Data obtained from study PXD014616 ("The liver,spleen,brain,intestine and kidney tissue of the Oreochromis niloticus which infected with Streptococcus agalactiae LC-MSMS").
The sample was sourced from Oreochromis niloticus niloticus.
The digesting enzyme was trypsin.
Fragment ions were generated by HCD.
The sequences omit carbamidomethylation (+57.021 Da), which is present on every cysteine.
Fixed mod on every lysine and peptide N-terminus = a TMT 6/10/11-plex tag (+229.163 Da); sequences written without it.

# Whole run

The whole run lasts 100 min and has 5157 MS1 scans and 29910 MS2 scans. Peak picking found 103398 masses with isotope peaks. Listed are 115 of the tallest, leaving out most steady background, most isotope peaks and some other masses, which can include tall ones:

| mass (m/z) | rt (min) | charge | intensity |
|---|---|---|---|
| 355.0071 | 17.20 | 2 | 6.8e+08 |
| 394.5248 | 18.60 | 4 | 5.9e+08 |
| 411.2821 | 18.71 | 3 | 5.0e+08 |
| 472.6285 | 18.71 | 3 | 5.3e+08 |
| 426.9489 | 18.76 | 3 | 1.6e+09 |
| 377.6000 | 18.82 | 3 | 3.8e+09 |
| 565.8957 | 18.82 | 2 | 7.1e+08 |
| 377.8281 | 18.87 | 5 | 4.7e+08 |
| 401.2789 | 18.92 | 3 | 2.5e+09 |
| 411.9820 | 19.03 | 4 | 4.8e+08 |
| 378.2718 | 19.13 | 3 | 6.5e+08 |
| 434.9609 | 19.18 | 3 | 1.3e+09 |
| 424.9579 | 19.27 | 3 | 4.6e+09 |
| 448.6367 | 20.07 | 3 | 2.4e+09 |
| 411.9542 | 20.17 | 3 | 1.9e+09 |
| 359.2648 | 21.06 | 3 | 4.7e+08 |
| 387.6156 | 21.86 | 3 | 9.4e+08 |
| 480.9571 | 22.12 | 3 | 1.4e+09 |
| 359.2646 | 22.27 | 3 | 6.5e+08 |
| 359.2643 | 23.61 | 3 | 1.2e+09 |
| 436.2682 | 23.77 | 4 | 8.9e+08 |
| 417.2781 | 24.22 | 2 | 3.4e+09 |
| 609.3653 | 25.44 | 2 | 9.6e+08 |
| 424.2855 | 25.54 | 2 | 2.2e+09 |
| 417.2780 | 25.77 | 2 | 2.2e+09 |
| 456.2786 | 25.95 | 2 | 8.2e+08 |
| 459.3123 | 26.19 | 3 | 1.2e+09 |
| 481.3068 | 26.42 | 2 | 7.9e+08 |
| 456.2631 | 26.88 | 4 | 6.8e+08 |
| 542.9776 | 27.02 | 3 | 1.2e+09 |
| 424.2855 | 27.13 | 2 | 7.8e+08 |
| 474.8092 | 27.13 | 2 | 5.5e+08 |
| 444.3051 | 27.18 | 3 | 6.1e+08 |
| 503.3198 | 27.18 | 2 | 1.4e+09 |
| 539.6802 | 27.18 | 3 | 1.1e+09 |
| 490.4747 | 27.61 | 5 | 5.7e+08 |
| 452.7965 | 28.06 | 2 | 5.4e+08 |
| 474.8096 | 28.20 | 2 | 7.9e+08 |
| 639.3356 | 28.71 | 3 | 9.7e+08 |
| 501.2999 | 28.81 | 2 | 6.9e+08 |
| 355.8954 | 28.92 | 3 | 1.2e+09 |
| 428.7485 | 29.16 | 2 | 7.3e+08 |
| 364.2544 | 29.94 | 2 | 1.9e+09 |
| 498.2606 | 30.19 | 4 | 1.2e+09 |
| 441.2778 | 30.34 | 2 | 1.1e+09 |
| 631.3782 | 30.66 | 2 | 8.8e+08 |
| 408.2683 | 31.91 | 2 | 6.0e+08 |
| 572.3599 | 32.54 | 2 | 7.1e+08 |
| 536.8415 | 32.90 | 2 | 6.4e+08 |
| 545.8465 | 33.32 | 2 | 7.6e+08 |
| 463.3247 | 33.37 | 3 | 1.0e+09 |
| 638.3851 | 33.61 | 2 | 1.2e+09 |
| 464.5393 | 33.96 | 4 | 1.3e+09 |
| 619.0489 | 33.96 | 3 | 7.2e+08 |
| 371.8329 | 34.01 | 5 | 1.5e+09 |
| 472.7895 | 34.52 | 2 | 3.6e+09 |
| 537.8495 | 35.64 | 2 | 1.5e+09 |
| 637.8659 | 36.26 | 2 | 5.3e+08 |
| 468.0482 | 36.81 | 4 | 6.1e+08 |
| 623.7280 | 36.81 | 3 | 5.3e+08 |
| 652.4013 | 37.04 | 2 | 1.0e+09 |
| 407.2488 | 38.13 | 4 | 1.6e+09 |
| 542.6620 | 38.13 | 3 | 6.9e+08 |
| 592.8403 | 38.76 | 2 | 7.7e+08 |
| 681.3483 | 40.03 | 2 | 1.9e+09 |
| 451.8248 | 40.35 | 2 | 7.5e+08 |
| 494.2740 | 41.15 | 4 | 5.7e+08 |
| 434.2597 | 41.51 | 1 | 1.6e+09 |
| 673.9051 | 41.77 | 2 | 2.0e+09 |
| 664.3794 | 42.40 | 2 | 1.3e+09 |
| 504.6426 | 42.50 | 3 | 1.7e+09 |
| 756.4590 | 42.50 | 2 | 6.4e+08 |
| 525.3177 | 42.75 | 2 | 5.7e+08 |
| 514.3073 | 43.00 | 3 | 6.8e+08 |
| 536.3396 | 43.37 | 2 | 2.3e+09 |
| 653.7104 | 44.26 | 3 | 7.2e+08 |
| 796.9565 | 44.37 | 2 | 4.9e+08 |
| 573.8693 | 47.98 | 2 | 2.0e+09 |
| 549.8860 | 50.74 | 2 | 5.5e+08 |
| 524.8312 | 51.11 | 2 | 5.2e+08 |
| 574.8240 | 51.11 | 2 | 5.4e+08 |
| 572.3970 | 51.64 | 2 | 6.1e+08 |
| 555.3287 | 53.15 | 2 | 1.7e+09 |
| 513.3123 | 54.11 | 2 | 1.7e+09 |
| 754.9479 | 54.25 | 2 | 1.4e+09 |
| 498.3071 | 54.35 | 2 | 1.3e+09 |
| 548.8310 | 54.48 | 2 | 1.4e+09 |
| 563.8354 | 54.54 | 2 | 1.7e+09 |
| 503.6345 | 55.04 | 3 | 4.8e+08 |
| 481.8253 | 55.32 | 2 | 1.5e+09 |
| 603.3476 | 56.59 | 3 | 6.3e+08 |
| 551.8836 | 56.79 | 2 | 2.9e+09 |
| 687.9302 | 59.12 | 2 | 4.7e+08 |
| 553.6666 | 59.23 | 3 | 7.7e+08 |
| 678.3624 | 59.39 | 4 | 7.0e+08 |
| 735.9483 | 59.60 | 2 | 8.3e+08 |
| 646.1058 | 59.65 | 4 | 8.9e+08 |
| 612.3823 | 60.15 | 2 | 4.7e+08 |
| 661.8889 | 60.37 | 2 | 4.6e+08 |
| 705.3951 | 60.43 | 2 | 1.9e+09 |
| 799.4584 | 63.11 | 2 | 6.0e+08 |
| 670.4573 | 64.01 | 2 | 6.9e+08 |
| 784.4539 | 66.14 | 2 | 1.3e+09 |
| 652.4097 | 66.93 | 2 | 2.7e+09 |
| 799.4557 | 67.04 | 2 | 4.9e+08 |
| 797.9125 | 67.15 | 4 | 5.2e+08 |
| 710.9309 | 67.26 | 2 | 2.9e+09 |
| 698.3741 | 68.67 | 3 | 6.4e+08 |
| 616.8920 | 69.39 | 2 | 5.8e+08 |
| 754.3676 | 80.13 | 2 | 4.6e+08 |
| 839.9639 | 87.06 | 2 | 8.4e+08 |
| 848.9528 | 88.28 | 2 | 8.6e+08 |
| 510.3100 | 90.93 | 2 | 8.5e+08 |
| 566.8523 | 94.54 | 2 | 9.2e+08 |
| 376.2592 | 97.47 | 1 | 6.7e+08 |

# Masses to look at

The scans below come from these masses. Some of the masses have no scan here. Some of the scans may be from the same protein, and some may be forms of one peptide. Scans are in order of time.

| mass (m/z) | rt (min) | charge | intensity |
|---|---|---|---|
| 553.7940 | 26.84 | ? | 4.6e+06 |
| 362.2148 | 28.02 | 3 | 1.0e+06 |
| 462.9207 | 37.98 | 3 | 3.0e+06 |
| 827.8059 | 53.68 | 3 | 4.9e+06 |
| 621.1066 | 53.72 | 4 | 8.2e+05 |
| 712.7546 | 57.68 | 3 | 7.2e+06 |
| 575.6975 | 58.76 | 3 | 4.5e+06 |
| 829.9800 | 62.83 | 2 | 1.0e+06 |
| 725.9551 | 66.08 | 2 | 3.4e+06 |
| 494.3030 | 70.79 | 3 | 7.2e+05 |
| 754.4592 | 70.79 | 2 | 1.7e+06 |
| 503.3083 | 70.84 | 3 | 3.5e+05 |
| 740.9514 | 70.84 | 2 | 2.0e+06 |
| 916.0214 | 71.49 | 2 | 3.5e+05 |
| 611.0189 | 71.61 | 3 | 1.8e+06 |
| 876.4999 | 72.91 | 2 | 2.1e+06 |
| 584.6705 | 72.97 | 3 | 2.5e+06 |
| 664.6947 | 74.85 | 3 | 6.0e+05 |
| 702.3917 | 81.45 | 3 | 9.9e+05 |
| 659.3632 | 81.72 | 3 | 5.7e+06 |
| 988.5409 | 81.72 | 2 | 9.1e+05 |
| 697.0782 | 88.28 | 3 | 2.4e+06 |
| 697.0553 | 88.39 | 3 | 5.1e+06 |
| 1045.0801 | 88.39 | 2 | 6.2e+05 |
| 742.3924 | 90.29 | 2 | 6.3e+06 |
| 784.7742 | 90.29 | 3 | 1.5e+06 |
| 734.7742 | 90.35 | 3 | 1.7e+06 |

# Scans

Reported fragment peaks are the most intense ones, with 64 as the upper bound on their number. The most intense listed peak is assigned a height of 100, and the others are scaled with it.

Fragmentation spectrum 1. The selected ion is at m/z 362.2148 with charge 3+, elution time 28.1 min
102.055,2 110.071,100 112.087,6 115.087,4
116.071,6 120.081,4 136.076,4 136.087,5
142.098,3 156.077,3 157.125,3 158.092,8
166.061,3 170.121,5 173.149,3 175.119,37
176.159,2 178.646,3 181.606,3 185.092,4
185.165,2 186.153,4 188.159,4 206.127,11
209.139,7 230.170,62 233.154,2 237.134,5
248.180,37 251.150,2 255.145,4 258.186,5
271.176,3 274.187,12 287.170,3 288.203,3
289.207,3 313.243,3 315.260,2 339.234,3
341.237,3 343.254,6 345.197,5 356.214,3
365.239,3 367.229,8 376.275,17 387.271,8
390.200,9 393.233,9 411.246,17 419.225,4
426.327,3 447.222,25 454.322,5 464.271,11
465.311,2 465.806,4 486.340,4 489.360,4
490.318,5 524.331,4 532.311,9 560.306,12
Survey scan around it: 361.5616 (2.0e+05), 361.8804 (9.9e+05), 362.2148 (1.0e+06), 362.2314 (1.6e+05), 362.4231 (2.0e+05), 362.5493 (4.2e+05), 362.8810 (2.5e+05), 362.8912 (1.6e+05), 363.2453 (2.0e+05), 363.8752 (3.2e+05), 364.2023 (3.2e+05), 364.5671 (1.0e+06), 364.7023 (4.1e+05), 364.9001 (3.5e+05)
Peptide candidates:
* CGLIHVR picked at isotope +1 - 98%
Fragment ions: Imm-H at 110.071, Imm-R-17 at 112.087, y1-17 at 158.092, y1 at 175.119, y3^2 at 206.127, internal HV-28 at 209.139, whole tag at 230.170, internal HV at 237.134, internal IH at 251.150, y2 at 274.187, b1 at 390.200, y3-18 at 393.233, y3 at 411.246, a2 at 419.225, b2 at 447.222, y4 at 524.331, a3 at 532.311, b3 at 560.306

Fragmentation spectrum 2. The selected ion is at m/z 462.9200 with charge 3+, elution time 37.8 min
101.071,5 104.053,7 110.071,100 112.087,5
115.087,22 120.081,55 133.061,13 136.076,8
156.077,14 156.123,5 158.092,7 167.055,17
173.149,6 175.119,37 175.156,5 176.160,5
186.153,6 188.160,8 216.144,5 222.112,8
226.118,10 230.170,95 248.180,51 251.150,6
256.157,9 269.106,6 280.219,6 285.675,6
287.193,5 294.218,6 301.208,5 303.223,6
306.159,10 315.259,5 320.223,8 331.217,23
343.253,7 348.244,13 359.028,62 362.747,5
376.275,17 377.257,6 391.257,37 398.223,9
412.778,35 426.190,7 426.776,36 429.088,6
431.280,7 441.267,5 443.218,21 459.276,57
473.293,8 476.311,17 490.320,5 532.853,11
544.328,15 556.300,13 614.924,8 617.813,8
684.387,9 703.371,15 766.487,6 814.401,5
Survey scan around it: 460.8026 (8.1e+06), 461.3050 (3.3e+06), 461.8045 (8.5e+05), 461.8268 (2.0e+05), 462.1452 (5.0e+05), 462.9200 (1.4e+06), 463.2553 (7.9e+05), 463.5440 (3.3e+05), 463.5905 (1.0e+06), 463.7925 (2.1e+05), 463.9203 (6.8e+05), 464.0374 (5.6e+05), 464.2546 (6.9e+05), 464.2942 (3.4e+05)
Peptide candidates:
* TQPQFLHMR - 99%
Fragment ions: Imm-Q at 101.071, Imm-M at 104.053, Imm-H at 110.071, Imm-R-17 at 112.087, Imm-F at 120.081, y1-17 at 158.092, y1 at 175.119, y3^2 at 222.112, whole tag at 230.170, a1 at 303.223, y2 at 306.159, b1 at 331.217, y3-17 at 426.190, a2 at 431.280, b2-18 at 441.267, y3 at 443.218, b2 at 459.276, y4 at 556.300, b4 at 684.387, y5 at 703.371, y6-17 at 814.401

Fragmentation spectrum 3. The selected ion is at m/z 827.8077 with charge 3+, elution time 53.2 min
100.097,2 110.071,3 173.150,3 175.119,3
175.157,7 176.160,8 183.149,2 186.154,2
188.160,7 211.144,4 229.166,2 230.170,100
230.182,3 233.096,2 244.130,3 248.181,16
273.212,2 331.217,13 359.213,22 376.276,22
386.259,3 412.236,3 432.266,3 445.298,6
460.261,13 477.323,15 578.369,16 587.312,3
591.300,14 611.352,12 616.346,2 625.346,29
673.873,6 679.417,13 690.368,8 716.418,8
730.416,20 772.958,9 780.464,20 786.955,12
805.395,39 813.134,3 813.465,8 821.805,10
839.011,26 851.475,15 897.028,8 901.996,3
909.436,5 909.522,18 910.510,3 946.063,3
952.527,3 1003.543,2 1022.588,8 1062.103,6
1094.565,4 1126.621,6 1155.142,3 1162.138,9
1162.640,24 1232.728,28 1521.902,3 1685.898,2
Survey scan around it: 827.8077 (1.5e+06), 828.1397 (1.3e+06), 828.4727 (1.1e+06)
Peptide candidates:
* ETMVDSKPLIETTTTK - 99%
Fragment ions: internal PL-28 at 183.149, internal PL at 211.144, whole tag at 230.170, internal TM at 233.096, a1 at 331.217, b1 at 359.213, y1 at 376.276, a2 at 432.266, internal SK at 445.298, b2 at 460.261, y2 at 477.323, y3 at 578.369, b3 at 591.300, b7-18^2 at 616.346, b7^2 at 625.346, b8^2 at 673.873, y4 at 679.417, b4 at 690.368, b9^2 at 730.416, y5 at 780.464, b10^2 at 786.955, b5 at 805.395, precursor-18^3 at 821.805, y11^2 at 839.011, b11^2 at 851.475, b12^2 at 901.996, y13^2 at 946.063, b13^2 at 952.527, y7 at 1022.588, y15^2 at 1062.103, y9 at 1232.728

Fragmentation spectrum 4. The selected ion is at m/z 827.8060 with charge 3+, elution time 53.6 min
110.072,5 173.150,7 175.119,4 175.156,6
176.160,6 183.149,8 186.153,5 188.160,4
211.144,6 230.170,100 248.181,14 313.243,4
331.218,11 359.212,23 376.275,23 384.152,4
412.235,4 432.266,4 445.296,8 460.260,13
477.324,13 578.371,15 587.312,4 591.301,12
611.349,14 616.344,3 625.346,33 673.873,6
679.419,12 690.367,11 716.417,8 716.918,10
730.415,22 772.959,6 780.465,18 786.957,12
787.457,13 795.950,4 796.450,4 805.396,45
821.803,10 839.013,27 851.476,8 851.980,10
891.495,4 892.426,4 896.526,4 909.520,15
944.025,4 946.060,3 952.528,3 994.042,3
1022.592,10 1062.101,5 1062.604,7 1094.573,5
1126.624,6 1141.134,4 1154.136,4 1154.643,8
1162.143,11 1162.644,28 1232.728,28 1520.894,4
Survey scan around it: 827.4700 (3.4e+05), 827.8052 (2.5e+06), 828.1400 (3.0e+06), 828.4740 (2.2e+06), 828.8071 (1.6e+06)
Same precursor as scan 3 and at about the same time. The peaks in common include that scan's y3, y4, y5, y7, y9, y11^2, y13^2 and y15^2.
Peptide candidates:
* ETMVDSKPLIETTTTK - 99%
Fragment ions: internal PL-28 at 183.149, internal PL at 211.144, whole tag at 230.170, a1 at 331.218, b1 at 359.212, y1 at 376.275, a2 at 432.266, internal SK at 445.296, b2 at 460.260, y2 at 477.324, y3 at 578.371, b3 at 591.301, b7-18^2 at 616.344, b7^2 at 625.346, b8^2 at 673.873, y4 at 679.419, b4 at 690.367, b9^2 at 730.415, y5 at 780.465, b10^2 at 786.957, b10^2 iso1 at 787.457, b5 at 805.396, precursor-18^3 at 821.803, y11^2 at 839.013, b11^2 at 851.476, b11^2 iso1 at 851.980, y6-18 at 891.495, b6 at 892.426, y12^2 at 896.526, y13^2 at 946.060, b13^2 at 952.528, b14-18^2 at 994.042, y7 at 1022.592, y15^2 at 1062.101, y15^2 iso1 at 1062.604, y9 at 1232.728

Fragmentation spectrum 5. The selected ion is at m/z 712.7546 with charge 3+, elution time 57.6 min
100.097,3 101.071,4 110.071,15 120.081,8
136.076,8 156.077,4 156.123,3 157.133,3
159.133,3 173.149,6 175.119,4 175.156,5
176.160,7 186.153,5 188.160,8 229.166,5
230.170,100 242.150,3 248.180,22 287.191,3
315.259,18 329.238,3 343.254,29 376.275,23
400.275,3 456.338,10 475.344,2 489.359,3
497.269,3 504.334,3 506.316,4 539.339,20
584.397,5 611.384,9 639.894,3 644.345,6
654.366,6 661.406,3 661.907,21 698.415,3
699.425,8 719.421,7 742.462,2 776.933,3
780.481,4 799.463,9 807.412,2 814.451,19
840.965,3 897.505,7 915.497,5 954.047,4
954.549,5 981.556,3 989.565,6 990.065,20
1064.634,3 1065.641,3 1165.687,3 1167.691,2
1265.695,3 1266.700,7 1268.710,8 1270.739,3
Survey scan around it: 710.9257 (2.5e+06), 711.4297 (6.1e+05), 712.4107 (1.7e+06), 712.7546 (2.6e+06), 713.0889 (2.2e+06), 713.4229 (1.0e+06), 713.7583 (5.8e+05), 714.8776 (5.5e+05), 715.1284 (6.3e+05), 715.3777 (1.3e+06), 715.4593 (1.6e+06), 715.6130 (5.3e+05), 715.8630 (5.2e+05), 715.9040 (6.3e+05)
Peptide candidates:
* ILQDDTPIKDYK - 99%
Fragment ions: Imm-Q at 101.071, Imm-Y at 136.076, whole tag at 230.170, internal LQ at 242.150, a1 at 315.259, b1 at 343.254, y1 at 376.275, b2 at 456.338, y4^2 at 506.316, y2 at 539.339, b3 at 584.397, y6^2 at 611.384, y3 at 654.366, y7^2 at 661.907, b4 at 699.425, y8^2 at 719.421, y9^2 at 776.933, b10^2 at 799.463, b5 at 814.451, y10^2 at 840.965, y11^2 at 897.505, b6 at 915.497

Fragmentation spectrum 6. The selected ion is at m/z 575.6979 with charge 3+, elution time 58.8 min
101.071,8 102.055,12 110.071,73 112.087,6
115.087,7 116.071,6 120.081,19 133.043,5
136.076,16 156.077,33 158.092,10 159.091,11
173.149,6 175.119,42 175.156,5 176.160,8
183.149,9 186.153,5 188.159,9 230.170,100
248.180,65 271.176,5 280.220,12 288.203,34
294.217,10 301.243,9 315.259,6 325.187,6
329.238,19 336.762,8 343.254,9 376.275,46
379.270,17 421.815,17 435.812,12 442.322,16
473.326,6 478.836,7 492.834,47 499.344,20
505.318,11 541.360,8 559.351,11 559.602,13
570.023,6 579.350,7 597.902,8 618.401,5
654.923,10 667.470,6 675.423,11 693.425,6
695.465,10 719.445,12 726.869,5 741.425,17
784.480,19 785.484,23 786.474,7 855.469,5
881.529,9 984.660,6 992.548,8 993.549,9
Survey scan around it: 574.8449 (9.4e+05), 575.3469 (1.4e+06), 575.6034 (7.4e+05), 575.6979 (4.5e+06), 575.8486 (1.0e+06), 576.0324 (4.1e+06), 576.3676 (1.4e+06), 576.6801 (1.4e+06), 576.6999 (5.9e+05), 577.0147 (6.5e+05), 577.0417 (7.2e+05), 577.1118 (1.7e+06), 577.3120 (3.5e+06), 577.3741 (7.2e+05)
Peptide candidates:
* KLGLNPLNELR - 99%
Fragment ions: Imm-E at 102.055, Imm-R-17 at 112.087, y1-17 at 158.092, y1 at 175.119, whole tag at 230.170, y2-17 at 271.176, y2 at 288.203, b1^2 at 294.217, internal LNP at 325.187, b3^2 at 379.270, b4^2 at 435.812, b5^2 at 492.834, b6^2 at 541.360, precursor-17^3 at 570.023, b7^2 at 597.902, b8^2 at 654.923, b9^2 at 719.445, y6 at 741.425, y7 at 855.469, b5 at 984.660

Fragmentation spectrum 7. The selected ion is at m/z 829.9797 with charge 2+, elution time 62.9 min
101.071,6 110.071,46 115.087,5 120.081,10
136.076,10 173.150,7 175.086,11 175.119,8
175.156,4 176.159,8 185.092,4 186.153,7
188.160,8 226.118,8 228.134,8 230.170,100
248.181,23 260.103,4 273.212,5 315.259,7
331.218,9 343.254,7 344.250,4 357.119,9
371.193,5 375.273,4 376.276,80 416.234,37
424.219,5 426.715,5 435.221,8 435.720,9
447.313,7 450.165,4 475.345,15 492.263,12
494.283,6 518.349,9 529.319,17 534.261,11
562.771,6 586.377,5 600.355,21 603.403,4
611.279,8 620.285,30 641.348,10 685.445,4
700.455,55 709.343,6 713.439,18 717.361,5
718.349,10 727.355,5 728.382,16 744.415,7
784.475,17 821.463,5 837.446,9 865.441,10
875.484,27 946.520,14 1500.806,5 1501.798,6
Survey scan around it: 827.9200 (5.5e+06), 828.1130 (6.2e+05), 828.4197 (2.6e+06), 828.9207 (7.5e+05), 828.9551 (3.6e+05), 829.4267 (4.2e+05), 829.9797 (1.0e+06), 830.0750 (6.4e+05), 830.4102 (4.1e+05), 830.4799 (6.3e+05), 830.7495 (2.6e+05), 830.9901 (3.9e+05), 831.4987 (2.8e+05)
Peptide candidates: no peptide assigned

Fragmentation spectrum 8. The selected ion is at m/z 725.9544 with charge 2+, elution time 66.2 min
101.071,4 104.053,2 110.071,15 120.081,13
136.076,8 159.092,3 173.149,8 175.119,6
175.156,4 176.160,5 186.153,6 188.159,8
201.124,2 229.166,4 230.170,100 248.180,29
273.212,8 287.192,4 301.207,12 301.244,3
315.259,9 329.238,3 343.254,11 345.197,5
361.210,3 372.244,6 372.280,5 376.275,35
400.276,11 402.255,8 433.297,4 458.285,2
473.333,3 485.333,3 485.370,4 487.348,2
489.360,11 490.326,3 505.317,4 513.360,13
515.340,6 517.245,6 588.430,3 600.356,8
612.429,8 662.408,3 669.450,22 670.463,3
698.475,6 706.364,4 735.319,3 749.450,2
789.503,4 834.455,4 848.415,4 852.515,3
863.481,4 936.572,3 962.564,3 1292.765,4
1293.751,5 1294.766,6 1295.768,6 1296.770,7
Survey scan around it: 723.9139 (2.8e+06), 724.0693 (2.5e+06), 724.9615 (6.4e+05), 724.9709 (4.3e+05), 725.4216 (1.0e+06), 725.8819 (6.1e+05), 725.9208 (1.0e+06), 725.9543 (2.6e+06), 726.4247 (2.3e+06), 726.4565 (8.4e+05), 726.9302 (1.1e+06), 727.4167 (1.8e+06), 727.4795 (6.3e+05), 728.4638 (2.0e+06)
Peptide candidates:
* ATIFSNVIK - 99%
Fragment ions: Imm-F at 120.081, whole tag at 230.170, a1 at 273.212, b1 at 301.207, y1 at 376.275, b2 at 402.255, a3 at 487.348, y2 at 489.360, b3 at 515.340, y3 at 588.430, b4 at 662.408, y5 at 789.503, b6 at 863.481, y6 at 936.572

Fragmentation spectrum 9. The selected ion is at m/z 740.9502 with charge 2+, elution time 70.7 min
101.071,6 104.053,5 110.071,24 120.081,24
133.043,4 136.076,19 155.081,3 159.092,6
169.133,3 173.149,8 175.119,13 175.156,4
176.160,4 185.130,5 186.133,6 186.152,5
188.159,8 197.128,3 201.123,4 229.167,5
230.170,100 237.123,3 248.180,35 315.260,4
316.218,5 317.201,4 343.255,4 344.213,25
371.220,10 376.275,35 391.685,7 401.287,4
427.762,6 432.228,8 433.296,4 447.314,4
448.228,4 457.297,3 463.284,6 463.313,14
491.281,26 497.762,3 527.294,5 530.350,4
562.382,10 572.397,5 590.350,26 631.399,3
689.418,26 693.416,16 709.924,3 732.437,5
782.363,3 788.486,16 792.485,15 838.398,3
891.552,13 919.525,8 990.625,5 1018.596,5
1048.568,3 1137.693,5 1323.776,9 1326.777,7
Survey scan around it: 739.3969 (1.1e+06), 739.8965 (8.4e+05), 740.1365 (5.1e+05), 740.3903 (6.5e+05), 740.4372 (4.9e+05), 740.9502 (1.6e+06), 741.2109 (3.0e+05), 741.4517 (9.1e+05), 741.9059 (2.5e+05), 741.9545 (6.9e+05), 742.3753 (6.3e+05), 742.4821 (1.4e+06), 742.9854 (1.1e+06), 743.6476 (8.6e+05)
Peptide candidates:
* NFVVVMVSK - 99%
Fragment ions: Imm-M at 104.053, Imm-F at 120.081, whole tag at 230.170, a1 at 316.218, b1 at 344.213, y1 at 376.275, a2 at 463.284, b2 at 491.281, y3 at 562.382, b3 at 590.350, b4 at 689.418, y4 at 693.416, precursor-17^2 at 732.437, b5 at 788.486, y5 at 792.485, y6 at 891.552, b6 at 919.525, y7 at 990.625, b7 at 1018.596, y8 at 1137.693

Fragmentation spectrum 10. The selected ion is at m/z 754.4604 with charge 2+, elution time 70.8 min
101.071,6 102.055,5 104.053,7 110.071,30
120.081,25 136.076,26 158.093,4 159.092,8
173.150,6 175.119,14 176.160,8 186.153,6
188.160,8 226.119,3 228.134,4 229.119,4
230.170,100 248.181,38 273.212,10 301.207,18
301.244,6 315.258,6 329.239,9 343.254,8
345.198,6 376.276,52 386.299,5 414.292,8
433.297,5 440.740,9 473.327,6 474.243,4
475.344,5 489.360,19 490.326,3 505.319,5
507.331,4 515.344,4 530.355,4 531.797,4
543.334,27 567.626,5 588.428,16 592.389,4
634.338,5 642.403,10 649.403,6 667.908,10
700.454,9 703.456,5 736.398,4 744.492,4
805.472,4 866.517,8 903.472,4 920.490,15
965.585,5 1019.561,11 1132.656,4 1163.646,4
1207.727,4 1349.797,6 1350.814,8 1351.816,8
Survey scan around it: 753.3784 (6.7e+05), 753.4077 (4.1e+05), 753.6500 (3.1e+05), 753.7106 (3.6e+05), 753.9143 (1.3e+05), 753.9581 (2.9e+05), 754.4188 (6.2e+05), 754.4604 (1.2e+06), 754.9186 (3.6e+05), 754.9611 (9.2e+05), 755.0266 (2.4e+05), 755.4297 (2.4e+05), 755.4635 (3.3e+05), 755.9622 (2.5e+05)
Peptide candidates:
* ALEVYDVIK - 99%
Fragment ions: Imm-E at 102.055, Imm-Y at 136.076, whole tag at 230.170, a1 at 273.212, b1 at 301.207, y1 at 376.276, a2 at 386.299, b2 at 414.292, y2 at 489.360, a3 at 515.344, b3 at 543.334, y3 at 588.428, b4 at 642.403, y4 at 703.456, b5 at 805.472, y5 at 866.517, b6 at 920.490, y6 at 965.585, b7 at 1019.561, b8 at 1132.656

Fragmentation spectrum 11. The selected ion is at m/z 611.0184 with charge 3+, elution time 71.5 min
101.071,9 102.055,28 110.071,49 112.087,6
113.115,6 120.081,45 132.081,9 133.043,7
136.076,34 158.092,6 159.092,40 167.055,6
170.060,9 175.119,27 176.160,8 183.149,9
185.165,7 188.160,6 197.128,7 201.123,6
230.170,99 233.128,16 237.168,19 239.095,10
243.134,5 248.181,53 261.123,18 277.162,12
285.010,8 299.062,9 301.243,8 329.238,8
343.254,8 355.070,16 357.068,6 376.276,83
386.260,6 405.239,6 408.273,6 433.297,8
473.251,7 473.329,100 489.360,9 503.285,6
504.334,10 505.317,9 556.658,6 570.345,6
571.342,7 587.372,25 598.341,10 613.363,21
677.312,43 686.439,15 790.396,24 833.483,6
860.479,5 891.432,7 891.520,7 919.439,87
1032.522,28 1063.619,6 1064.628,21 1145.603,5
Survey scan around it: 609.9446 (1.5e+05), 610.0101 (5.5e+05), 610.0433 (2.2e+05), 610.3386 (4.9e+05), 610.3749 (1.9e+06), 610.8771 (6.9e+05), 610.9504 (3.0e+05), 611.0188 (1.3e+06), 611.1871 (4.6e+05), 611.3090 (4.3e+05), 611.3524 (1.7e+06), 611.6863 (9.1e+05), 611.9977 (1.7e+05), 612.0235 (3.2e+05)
Peptide candidates:
* NSMDLEIIVNPK - 99%
Fragment ions: Imm-E at 102.055, whole tag at 230.170, y2^2 at 237.168, y1 at 376.276, y2 at 473.329, y3-17 at 570.345, y3 at 587.372, b4 at 677.312, y4 at 686.439, b5 at 790.396, b6 at 919.439, b7 at 1032.522, b8 at 1145.603

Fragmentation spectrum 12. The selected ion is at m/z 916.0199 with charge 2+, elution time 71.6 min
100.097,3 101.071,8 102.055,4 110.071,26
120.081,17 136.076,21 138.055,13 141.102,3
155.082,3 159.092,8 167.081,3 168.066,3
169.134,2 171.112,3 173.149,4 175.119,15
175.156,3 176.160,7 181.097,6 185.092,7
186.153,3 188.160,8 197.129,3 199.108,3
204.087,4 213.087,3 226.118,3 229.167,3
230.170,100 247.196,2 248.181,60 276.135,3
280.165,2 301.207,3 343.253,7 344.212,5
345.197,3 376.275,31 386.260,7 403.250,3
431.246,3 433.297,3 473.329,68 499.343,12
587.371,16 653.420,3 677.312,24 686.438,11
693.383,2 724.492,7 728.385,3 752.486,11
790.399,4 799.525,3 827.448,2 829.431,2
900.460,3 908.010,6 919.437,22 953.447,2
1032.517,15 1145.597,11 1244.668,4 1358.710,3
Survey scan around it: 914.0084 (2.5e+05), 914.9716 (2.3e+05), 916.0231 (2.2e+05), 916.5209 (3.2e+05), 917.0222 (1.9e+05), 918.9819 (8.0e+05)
Same neutral mass as scan 11, in a different charge state and at about the same time. Recurring here: scan 11's b5, b6, b7, b8, y1, y2, y3 and y4.
Peptide candidates:
* NSMDLEIIVNPK - 99%
Fragment ions: Imm-E at 102.055, whole tag at 230.170, b1 at 344.212, y1 at 376.275, a2 at 403.250, b2 at 431.246, y2 at 473.329, y3 at 587.371, b4 at 677.312, y4 at 686.438, b5 at 790.399, y5 at 799.525, b6 at 919.437, b7 at 1032.517, b8 at 1145.597, b9 at 1244.668, b10 at 1358.710

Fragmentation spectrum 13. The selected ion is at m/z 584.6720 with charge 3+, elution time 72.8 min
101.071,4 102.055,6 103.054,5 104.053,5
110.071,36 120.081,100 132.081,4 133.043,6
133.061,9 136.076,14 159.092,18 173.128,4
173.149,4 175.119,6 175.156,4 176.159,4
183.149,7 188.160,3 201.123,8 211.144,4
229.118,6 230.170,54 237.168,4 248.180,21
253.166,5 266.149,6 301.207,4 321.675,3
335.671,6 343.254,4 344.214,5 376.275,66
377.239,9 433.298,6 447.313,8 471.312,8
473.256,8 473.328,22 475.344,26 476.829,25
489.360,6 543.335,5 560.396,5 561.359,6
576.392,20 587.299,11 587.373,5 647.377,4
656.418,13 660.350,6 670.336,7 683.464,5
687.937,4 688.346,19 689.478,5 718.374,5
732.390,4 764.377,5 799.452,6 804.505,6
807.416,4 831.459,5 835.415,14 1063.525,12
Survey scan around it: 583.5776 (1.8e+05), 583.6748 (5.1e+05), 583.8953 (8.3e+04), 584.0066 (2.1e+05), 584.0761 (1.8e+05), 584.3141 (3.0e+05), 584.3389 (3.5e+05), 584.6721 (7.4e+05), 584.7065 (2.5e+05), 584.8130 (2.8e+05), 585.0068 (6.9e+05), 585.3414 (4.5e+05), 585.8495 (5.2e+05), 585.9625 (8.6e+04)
Peptide candidates:
* NENTFLDLTVK - 99%
Fragment ions: Imm-E at 102.055, Imm-F at 120.081, internal TV-28 at 173.128, internal TV at 201.123, internal LD at 229.118, whole tag at 230.170, b1 at 344.214, y1 at 376.275, b2 at 473.256, y2 at 475.344, y3 at 576.392, b3 at 587.299, a4 at 660.350, b4-18 at 670.336, b4 at 688.346, y4 at 689.478, y5 at 804.505, a5 at 807.416, b5 at 835.415, b7 at 1063.525

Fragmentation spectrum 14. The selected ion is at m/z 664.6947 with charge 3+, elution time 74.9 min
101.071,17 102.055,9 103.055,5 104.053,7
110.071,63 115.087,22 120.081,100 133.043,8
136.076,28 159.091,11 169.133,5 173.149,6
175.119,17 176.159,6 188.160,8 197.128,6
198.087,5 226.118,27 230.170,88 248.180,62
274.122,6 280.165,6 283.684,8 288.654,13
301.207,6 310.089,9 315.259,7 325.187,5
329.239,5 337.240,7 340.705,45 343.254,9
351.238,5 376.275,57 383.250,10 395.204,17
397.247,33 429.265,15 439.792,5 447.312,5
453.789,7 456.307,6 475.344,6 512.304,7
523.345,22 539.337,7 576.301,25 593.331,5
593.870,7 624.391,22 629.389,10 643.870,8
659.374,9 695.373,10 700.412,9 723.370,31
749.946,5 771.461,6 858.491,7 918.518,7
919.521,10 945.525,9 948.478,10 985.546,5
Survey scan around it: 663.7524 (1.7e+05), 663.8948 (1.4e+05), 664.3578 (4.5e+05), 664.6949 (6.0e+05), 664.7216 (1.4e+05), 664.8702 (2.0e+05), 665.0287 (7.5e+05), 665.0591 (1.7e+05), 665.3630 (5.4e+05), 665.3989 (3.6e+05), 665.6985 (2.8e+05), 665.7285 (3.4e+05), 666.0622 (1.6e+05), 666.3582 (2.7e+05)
Peptide candidates:
* AQM(ox)FPQVSSFTFK - 99%
Fragment ions: Imm-Q at 101.071, Imm-M at 104.053, Imm-F at 120.081, whole tag at 230.170, b1 at 301.207, internal PQV at 325.187, y1 at 376.275, b2 at 429.265, b3-64 at 512.304, y2 at 523.345, b3 at 576.301, y3 at 624.391, b4-64 at 659.374, a4 at 695.373, b4 at 723.370, y4 at 771.461, y5 at 858.491, y6 at 945.525, b6 at 948.478

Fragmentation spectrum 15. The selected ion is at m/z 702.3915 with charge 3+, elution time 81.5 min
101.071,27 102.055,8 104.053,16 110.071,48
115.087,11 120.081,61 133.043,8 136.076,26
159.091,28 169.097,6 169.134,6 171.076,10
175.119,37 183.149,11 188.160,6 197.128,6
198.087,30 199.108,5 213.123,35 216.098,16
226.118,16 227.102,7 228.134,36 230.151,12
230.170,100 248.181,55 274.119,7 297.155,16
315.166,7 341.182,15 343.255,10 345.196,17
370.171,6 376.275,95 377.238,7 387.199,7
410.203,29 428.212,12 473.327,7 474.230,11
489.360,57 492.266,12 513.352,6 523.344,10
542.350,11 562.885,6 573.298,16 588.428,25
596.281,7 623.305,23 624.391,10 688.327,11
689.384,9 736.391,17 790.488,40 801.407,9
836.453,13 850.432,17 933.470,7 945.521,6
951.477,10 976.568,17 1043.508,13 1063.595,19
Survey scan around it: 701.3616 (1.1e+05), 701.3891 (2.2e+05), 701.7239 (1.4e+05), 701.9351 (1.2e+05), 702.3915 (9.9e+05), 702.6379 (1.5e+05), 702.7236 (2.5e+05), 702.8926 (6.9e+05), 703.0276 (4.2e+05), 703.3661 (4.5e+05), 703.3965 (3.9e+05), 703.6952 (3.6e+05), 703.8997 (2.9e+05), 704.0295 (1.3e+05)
Compared with scan 14, this peptide measures about 113.09 Da heavier. Recurring here: scan 14's y1, y2, y3 and y6. Shifted by that mass: that scan's b2 to 542.350 (b3 here), b3 to 689.384 (b4 here), b4 to 836.453 (b5 here).
Peptide candidates:
* LAQM(ox)FPQVSSFTFK - 99%
Fragment ions: Imm-Q at 101.071, Imm-M at 104.053, Imm-F at 120.081, whole tag at 230.170, b1 at 343.255, y1 at 376.275, y2 at 523.344, b3 at 542.350, y3 at 624.391, b4 at 689.384, b5 at 836.453, y6 at 945.521
Likely also present: DFMINTINQLDVSPDR, charge 3, m/z 703.03; its peaks: y1 at 175.119, y3 at 387.199, y4 at 474.230, b2 at 492.266, y5 at 573.298, b3 at 623.305, y6 at 688.327, b4 at 736.391, y7 at 801.407, b5 at 850.432, b6 at 951.477, y9 at 1043.508

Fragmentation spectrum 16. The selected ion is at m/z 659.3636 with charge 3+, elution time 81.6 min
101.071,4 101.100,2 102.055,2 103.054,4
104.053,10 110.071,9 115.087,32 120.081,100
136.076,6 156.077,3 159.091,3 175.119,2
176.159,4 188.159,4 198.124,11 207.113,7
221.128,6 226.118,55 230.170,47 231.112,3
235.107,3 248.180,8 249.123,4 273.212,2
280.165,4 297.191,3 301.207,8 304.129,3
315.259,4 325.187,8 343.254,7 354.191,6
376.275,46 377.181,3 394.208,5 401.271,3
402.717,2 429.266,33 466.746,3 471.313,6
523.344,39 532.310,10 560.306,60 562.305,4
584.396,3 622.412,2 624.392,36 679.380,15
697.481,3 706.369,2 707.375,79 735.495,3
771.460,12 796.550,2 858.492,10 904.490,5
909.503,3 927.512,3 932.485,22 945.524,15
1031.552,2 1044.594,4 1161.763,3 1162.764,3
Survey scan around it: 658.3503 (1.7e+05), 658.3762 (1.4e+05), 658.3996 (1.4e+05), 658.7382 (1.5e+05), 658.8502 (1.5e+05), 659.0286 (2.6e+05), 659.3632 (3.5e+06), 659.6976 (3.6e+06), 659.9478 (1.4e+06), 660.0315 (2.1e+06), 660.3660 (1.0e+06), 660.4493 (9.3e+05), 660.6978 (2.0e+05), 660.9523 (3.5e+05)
Compared with scan 14, this peptide measures about 15.99 Da lighter. Recurring here: scan 14's b1, b2, y1, y2, y3, y4, y5 and y6. Shifted by that mass: scan 14's b3 to 560.306, b4 to 707.375, b6 to 932.485.
Peptide candidates:
* AQMFPQVSSFTFK - 99%
Fragment ions: Imm-Q at 101.071, Imm-M at 104.053, Imm-F at 120.081, internal PQ-28 at 198.124, internal SF-28 at 207.113, internal FT-28 at 221.128, internal PQ at 226.118, whole tag at 230.170, internal FT-18 at 231.112, internal SF at 235.107, internal FT at 249.123, a1 at 273.212, b1 at 301.207, internal PQV at 325.187, y1 at 376.275, a2 at 401.271, b2 at 429.266, y2 at 523.344, a3 at 532.310, b3 at 560.306, y3 at 624.392, a4 at 679.380, b4 at 707.375, y4 at 771.460, y5 at 858.492, a6 at 904.490, y6-18 at 927.512, b6 at 932.485, y6 at 945.524, b7 at 1031.552, y7 at 1044.594

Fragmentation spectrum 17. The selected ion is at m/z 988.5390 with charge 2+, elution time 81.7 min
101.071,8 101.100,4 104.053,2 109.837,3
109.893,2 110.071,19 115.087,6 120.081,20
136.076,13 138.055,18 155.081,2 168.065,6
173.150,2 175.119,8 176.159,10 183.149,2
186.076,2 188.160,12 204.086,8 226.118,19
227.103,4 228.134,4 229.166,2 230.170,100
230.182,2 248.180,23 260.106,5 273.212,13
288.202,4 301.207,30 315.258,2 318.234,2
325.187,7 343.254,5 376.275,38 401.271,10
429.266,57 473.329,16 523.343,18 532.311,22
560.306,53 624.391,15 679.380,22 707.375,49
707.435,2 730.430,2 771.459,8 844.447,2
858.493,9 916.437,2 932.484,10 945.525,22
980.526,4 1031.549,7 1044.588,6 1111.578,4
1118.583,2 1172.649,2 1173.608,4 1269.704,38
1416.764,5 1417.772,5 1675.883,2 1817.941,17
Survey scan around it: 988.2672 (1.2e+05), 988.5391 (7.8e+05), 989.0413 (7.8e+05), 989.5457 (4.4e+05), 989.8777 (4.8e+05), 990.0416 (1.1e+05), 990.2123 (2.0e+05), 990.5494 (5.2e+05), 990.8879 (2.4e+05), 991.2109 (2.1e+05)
The same neutral mass as scan 16, at another charge and at about the same time. Recurring here: that scan's b7, y1, y2, y3, y4, y5, y6 and y7.
Peptide candidates:
* AQMFPQVSSFTFK - 99%
Fragment ions: Imm-Q at 101.071, Imm-M at 104.053, Imm-F at 120.081, internal PQ at 226.118, internal QV at 228.134, whole tag at 230.170, internal QM at 260.106, a1 at 273.212, b1 at 301.207, internal PQV at 325.187, y1 at 376.275, a2 at 401.271, b2 at 429.266, y2 at 523.343, a3 at 532.311, b3 at 560.306, y3 at 624.391, a4 at 679.380, b4 at 707.375, y4 at 771.459, y5 at 858.493, b6 at 932.484, y6 at 945.525, b7 at 1031.549, y7 at 1044.588, b8 at 1118.583, y8 at 1172.649, y9 at 1269.704, y10 at 1416.764, y10 iso1 at 1417.772, y12 at 1675.883

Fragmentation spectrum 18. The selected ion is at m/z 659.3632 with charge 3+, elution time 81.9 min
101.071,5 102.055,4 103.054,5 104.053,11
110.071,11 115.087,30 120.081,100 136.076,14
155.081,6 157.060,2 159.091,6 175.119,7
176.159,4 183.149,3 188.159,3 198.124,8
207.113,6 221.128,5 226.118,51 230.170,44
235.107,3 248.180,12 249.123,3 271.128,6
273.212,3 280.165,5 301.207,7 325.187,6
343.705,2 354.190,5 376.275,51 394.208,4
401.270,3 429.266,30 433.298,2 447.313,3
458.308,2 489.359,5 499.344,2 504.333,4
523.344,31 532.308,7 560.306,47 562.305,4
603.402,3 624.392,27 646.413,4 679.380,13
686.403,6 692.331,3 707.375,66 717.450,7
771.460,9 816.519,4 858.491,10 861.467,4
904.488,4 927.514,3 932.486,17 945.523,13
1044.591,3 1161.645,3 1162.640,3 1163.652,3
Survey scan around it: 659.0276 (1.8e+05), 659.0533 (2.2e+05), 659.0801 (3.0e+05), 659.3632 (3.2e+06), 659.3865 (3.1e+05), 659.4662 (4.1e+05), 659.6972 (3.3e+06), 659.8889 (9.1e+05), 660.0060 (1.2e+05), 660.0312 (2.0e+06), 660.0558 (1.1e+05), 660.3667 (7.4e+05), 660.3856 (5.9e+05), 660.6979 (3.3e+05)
Same precursor as scan 16 and at about the same time. Shared peaks include that scan's b6, y1, y2, y3, y4, y5, y6 and y7.
Peptide candidates:
* AQMFPQVSSFTFK - 99%
Fragment ions: Imm-Q at 101.071, Imm-M at 104.053, Imm-F at 120.081, internal PQ-28 at 198.124, internal SF-28 at 207.113, internal FT-28 at 221.128, internal PQ at 226.118, whole tag at 230.170, internal SF at 235.107, internal FT at 249.123, a1 at 273.212, b1 at 301.207, internal PQV at 325.187, y1 at 376.275, a2 at 401.270, b2 at 429.266, y2 at 523.344, a3 at 532.308, b3 at 560.306, y3 at 624.392, a4 at 679.380, b4 at 707.375, y4 at 771.460, y5 at 858.491, a6 at 904.488, y6-18 at 927.514, b6 at 932.486, y6 at 945.523, y7 at 1044.591

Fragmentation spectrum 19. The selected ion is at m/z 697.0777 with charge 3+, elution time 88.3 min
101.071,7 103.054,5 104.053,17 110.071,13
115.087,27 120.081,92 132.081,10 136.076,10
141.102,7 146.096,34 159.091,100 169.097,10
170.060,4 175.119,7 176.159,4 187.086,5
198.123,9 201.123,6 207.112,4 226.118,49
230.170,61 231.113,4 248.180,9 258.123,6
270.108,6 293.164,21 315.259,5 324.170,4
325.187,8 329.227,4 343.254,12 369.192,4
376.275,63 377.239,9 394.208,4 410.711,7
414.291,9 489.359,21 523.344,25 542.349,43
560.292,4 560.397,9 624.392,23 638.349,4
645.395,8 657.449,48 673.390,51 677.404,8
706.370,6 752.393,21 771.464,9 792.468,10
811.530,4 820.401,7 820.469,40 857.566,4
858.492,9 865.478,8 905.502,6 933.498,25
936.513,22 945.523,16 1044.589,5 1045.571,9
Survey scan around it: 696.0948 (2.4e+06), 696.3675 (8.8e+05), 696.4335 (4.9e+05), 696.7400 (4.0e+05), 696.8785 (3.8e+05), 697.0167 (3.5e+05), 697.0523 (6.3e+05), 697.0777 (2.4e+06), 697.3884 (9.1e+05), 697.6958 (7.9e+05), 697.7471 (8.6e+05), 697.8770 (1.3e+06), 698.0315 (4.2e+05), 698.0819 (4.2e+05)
Peptide candidates:
* FNTNNLWISLPAIK - 99%
Fragment ions: Imm-F at 120.081, Imm-W at 159.091, whole tag at 230.170, y4^2 at 329.227, y1 at 376.275, b1 at 377.239, y2 at 489.359, y3 at 560.397, y4 at 657.449, b4 at 706.370, y6 at 857.566, a6 at 905.502, b6 at 933.498

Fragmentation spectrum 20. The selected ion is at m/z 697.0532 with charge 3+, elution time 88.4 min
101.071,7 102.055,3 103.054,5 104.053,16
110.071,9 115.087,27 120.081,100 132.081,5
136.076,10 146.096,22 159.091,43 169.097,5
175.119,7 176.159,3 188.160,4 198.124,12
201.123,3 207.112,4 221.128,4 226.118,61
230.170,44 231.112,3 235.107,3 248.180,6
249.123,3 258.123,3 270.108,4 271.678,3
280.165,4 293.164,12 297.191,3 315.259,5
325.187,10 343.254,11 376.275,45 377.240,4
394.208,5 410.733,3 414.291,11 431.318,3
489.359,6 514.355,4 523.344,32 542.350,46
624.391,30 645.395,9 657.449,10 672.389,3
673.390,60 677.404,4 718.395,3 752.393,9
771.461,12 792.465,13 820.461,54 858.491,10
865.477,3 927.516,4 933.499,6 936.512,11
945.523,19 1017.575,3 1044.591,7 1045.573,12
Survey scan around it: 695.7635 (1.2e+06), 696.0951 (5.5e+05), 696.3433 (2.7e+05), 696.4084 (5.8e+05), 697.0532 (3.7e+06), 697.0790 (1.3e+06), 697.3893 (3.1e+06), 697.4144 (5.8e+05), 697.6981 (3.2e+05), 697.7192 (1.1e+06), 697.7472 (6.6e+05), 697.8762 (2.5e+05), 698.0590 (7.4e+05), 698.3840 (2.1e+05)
Relative to scan 15, the neutral mass is about 16.01 Da lighter. Shared peaks include that scan's b1, b3, y1, y2, y3 and y6.
Peptide candidates:
* LAQMFPQVSSFTFK - 99%
Fragment ions: Imm-Q at 101.071, Imm-M at 104.053, Imm-F at 120.081, internal PQ-28 at 198.124, internal SF-28 at 207.112, internal FT-28 at 221.128, internal PQ at 226.118, whole tag at 230.170, internal FT-18 at 231.112, internal SF at 235.107, internal FT at 249.123, a1 at 315.259, internal PQV at 325.187, b1 at 343.254, y1 at 376.275, b2 at 414.291, a3 at 514.355, y2 at 523.344, b3 at 542.350, y3 at 624.391, a4 at 645.395, b4 at 673.390, y4 at 771.461, a5 at 792.465, b5 at 820.461, y5 at 858.491, y6-18 at 927.516, y6 at 945.523, a7 at 1017.575, y7 at 1044.591, b7 at 1045.573

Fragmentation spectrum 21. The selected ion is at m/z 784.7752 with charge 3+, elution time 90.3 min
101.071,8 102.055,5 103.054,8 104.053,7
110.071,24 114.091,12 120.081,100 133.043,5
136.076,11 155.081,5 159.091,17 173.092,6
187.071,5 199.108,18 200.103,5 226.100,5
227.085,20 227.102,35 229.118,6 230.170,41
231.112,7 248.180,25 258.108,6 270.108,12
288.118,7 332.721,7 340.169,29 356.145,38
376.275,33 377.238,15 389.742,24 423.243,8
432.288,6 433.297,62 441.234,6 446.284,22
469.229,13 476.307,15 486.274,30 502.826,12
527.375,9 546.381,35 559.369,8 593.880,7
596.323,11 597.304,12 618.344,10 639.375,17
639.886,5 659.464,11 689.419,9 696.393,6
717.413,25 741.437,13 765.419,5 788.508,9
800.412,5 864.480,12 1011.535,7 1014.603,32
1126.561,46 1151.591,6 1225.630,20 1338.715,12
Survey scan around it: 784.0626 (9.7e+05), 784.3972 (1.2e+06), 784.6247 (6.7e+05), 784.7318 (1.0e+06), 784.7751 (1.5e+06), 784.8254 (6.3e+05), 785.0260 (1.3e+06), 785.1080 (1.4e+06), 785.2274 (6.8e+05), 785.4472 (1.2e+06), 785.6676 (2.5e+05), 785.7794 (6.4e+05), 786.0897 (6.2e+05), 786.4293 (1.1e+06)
Peptide candidates:
* FVYGSLDDVIPEEILGK - 99%
Fragment ions: Imm-E at 102.055, Imm-F at 120.081, Imm-Y at 136.076, internal PE-28 at 199.108, internal PE at 227.102, internal LD at 229.118, whole tag at 230.170, internal PEE at 356.145, y1 at 376.275, b1 at 377.238, y2 at 433.297, internal IPEE at 469.229, b2 at 476.307, y3 at 546.381, b3 at 639.375, y4 at 659.464, b4 at 696.393, b5-18 at 765.419, y5 at 788.508, b7 at 1011.535, y7 at 1014.603, b8 at 1126.561, b9 at 1225.630, b10 at 1338.715

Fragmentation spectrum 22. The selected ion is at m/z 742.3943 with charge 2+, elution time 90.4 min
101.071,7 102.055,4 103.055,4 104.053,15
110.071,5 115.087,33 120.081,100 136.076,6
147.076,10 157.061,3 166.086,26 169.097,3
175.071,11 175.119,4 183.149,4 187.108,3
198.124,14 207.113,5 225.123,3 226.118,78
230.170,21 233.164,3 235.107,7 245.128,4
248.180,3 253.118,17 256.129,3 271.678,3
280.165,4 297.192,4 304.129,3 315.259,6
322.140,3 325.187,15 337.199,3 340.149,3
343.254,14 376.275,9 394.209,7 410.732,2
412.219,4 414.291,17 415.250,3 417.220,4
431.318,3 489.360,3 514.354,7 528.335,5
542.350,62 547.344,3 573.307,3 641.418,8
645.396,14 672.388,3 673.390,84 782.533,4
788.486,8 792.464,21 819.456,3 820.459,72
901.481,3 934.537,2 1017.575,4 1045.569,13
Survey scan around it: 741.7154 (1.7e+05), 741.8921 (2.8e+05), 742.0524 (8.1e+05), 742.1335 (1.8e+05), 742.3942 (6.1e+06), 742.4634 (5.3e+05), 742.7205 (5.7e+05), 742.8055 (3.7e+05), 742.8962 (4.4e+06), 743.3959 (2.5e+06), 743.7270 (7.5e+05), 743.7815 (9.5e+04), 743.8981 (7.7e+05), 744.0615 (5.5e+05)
Relative to scan 20, this peptide measures about 605.36 Da lighter. Recurring here: scan 20's b1, b2, b3, b4, b5 and b7. Moved by the same mass: that scan's y6 to 340.149 (y3 here).
Peptide candidates:
* LAQMFPQVSSF - 99%
Fragment ions: Imm-Q at 101.071, Imm-M at 104.053, Imm-F at 120.081, internal SS-28 at 147.076, internal SS-18 at 157.061, y1 at 166.086, internal VS-18 at 169.097, internal SS at 175.071, internal VS at 187.108, internal PQ-28 at 198.124, internal PQ at 226.118, whole tag at 230.170, y2-18 at 235.107, internal FP at 245.128, y2 at 253.118, a1 at 315.259, y3-18 at 322.140, internal PQV at 325.187, y3 at 340.149, b1 at 343.254, internal PQVS at 412.219, b2 at 414.291, a3 at 514.354, b3 at 542.350, a4 at 645.396, b4 at 673.390, a5 at 792.464, b5 at 820.459, a7 at 1017.575, b7 at 1045.569

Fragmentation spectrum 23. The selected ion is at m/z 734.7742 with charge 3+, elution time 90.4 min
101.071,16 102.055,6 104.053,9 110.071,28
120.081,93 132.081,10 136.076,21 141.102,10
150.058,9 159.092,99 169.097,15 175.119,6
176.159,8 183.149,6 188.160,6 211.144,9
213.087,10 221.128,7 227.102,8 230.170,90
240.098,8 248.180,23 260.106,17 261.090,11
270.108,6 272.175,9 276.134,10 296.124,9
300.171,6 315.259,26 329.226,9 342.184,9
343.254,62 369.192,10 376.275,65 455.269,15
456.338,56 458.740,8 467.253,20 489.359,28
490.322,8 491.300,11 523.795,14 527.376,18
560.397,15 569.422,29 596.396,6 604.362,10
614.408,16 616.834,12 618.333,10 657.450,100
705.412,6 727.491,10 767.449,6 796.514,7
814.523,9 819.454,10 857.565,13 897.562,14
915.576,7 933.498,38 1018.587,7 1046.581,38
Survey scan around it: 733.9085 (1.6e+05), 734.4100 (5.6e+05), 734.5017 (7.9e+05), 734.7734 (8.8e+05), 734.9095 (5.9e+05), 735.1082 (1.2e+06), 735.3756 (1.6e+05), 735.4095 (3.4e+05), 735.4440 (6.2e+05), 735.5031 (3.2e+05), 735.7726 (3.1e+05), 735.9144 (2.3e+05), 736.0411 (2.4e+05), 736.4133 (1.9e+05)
Relative to scan 19, the neutral mass is about 113.09 Da heavier. Shared peaks include scan 19's y1, y2, y3, y4, y4^2 and y6. Moved by the same mass: scan 19's b1 to 490.322 (b2 here), b4 to 819.454 (b5 here), b6 to 1046.581 (b7 here).
Peptide candidates:
* IFNTNNLWISLPAIK - 99%
Fragment ions: Imm-F at 120.081, internal PA-28 at 141.102, Imm-W at 159.092, internal PA at 169.097, internal LP-28 at 183.149, internal LP at 211.144, whole tag at 230.170, internal LW-28 at 272.175, internal LW at 300.171, a1 at 315.259, y4^2 at 329.226, b1 at 343.254, y1 at 376.275, y2 at 489.359, b2 at 490.322, y3 at 560.397, b3 at 604.362, y4 at 657.450, b4 at 705.412, b5 at 819.454, y6 at 857.565, b6 at 933.498, a7 at 1018.587, b7 at 1046.581

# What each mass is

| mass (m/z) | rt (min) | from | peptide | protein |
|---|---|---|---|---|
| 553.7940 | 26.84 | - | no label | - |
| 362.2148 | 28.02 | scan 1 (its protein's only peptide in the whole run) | CGLIHVR picked at isotope +1 | SRRT (rests on one peptide) |
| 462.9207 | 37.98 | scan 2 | TQPQFLHMR | RAD23A |
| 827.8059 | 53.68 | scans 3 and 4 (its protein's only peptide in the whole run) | ETMVDSKPLIETTTTK | VIM (rests on one peptide) |
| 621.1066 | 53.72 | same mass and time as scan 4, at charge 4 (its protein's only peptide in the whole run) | ETMVDSKPLIETTTTK | VIM (rests on one peptide) |
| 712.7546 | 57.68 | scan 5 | ILQDDTPIKDYK | RAD23A |
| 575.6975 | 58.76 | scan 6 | KLGLNPLNELR | Tpd52 like 2b (I3KC69) |
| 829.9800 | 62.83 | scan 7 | no label | - |
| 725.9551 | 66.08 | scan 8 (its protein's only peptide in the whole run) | ATIFSNVIK | GNA13 (rests on one peptide) |
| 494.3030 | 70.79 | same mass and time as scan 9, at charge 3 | NFVVVMVSK | RAD23A |
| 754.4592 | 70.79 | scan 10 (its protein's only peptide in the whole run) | ALEVYDVIK | CIAO2A (rests on one peptide) |
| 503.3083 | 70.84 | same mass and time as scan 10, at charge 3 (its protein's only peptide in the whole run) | ALEVYDVIK | CIAO2A (rests on one peptide) |
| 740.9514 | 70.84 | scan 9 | NFVVVMVSK | RAD23A |
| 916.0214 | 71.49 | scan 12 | NSMDLEIIVNPK | UGP2 |
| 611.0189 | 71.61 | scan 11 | NSMDLEIIVNPK | UGP2 |
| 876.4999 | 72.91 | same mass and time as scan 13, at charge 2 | NENTFLDLTVK | UGP2 |
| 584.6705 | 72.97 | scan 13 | NENTFLDLTVK | UGP2 |
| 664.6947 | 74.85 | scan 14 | AQM(ox)FPQVSSFTFK | MAC-inhibitory protein (I3JKE2) |
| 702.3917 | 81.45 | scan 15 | LAQM(ox)FPQVSSFTFK | MAC-inhibitory protein (I3JKE2) |
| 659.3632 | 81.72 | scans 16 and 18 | AQMFPQVSSFTFK | MAC-inhibitory protein (I3JKE2) |
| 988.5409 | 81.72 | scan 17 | AQMFPQVSSFTFK | MAC-inhibitory protein (I3JKE2) |
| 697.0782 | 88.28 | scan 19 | FNTNNLWISLPAIK | UGP2 |
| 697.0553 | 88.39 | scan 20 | LAQMFPQVSSFTFK | MAC-inhibitory protein (I3JKE2) |
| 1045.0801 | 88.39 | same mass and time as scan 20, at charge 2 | LAQMFPQVSSFTFK | MAC-inhibitory protein (I3JKE2) |
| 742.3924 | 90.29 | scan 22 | LAQMFPQVSSF | MAC-inhibitory protein (I3JKE2) |
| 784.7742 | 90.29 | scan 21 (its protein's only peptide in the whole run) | FVYGSLDDVIPEEILGK | MAP2K4 (rests on one peptide) |
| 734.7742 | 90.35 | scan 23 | IFNTNNLWISLPAIK | UGP2 |

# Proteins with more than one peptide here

- Scans 2, 5 and 9: 3 peptides of UV excision repair protein RAD23 (RAD23A, I3JHE7). These scans cover residues 52-63, 68-76 and 240-248 of its 365 residues.
- Scans 11, 12, 13, 19 and 23: 4 peptides of UTP--glucose-1-phosphate uridylyltransferase (UGP2, I3KGB0). These scans cover residues 127-137, 319-333 and 339-350 of its 501 residues.
- Scans 14, 15, 16, 17, 18, 20 and 22: 3 peptides of MAC-inhibitory protein (LOC100705993, I3JKE2). These scans cover residues 71-84 of its 117 residues.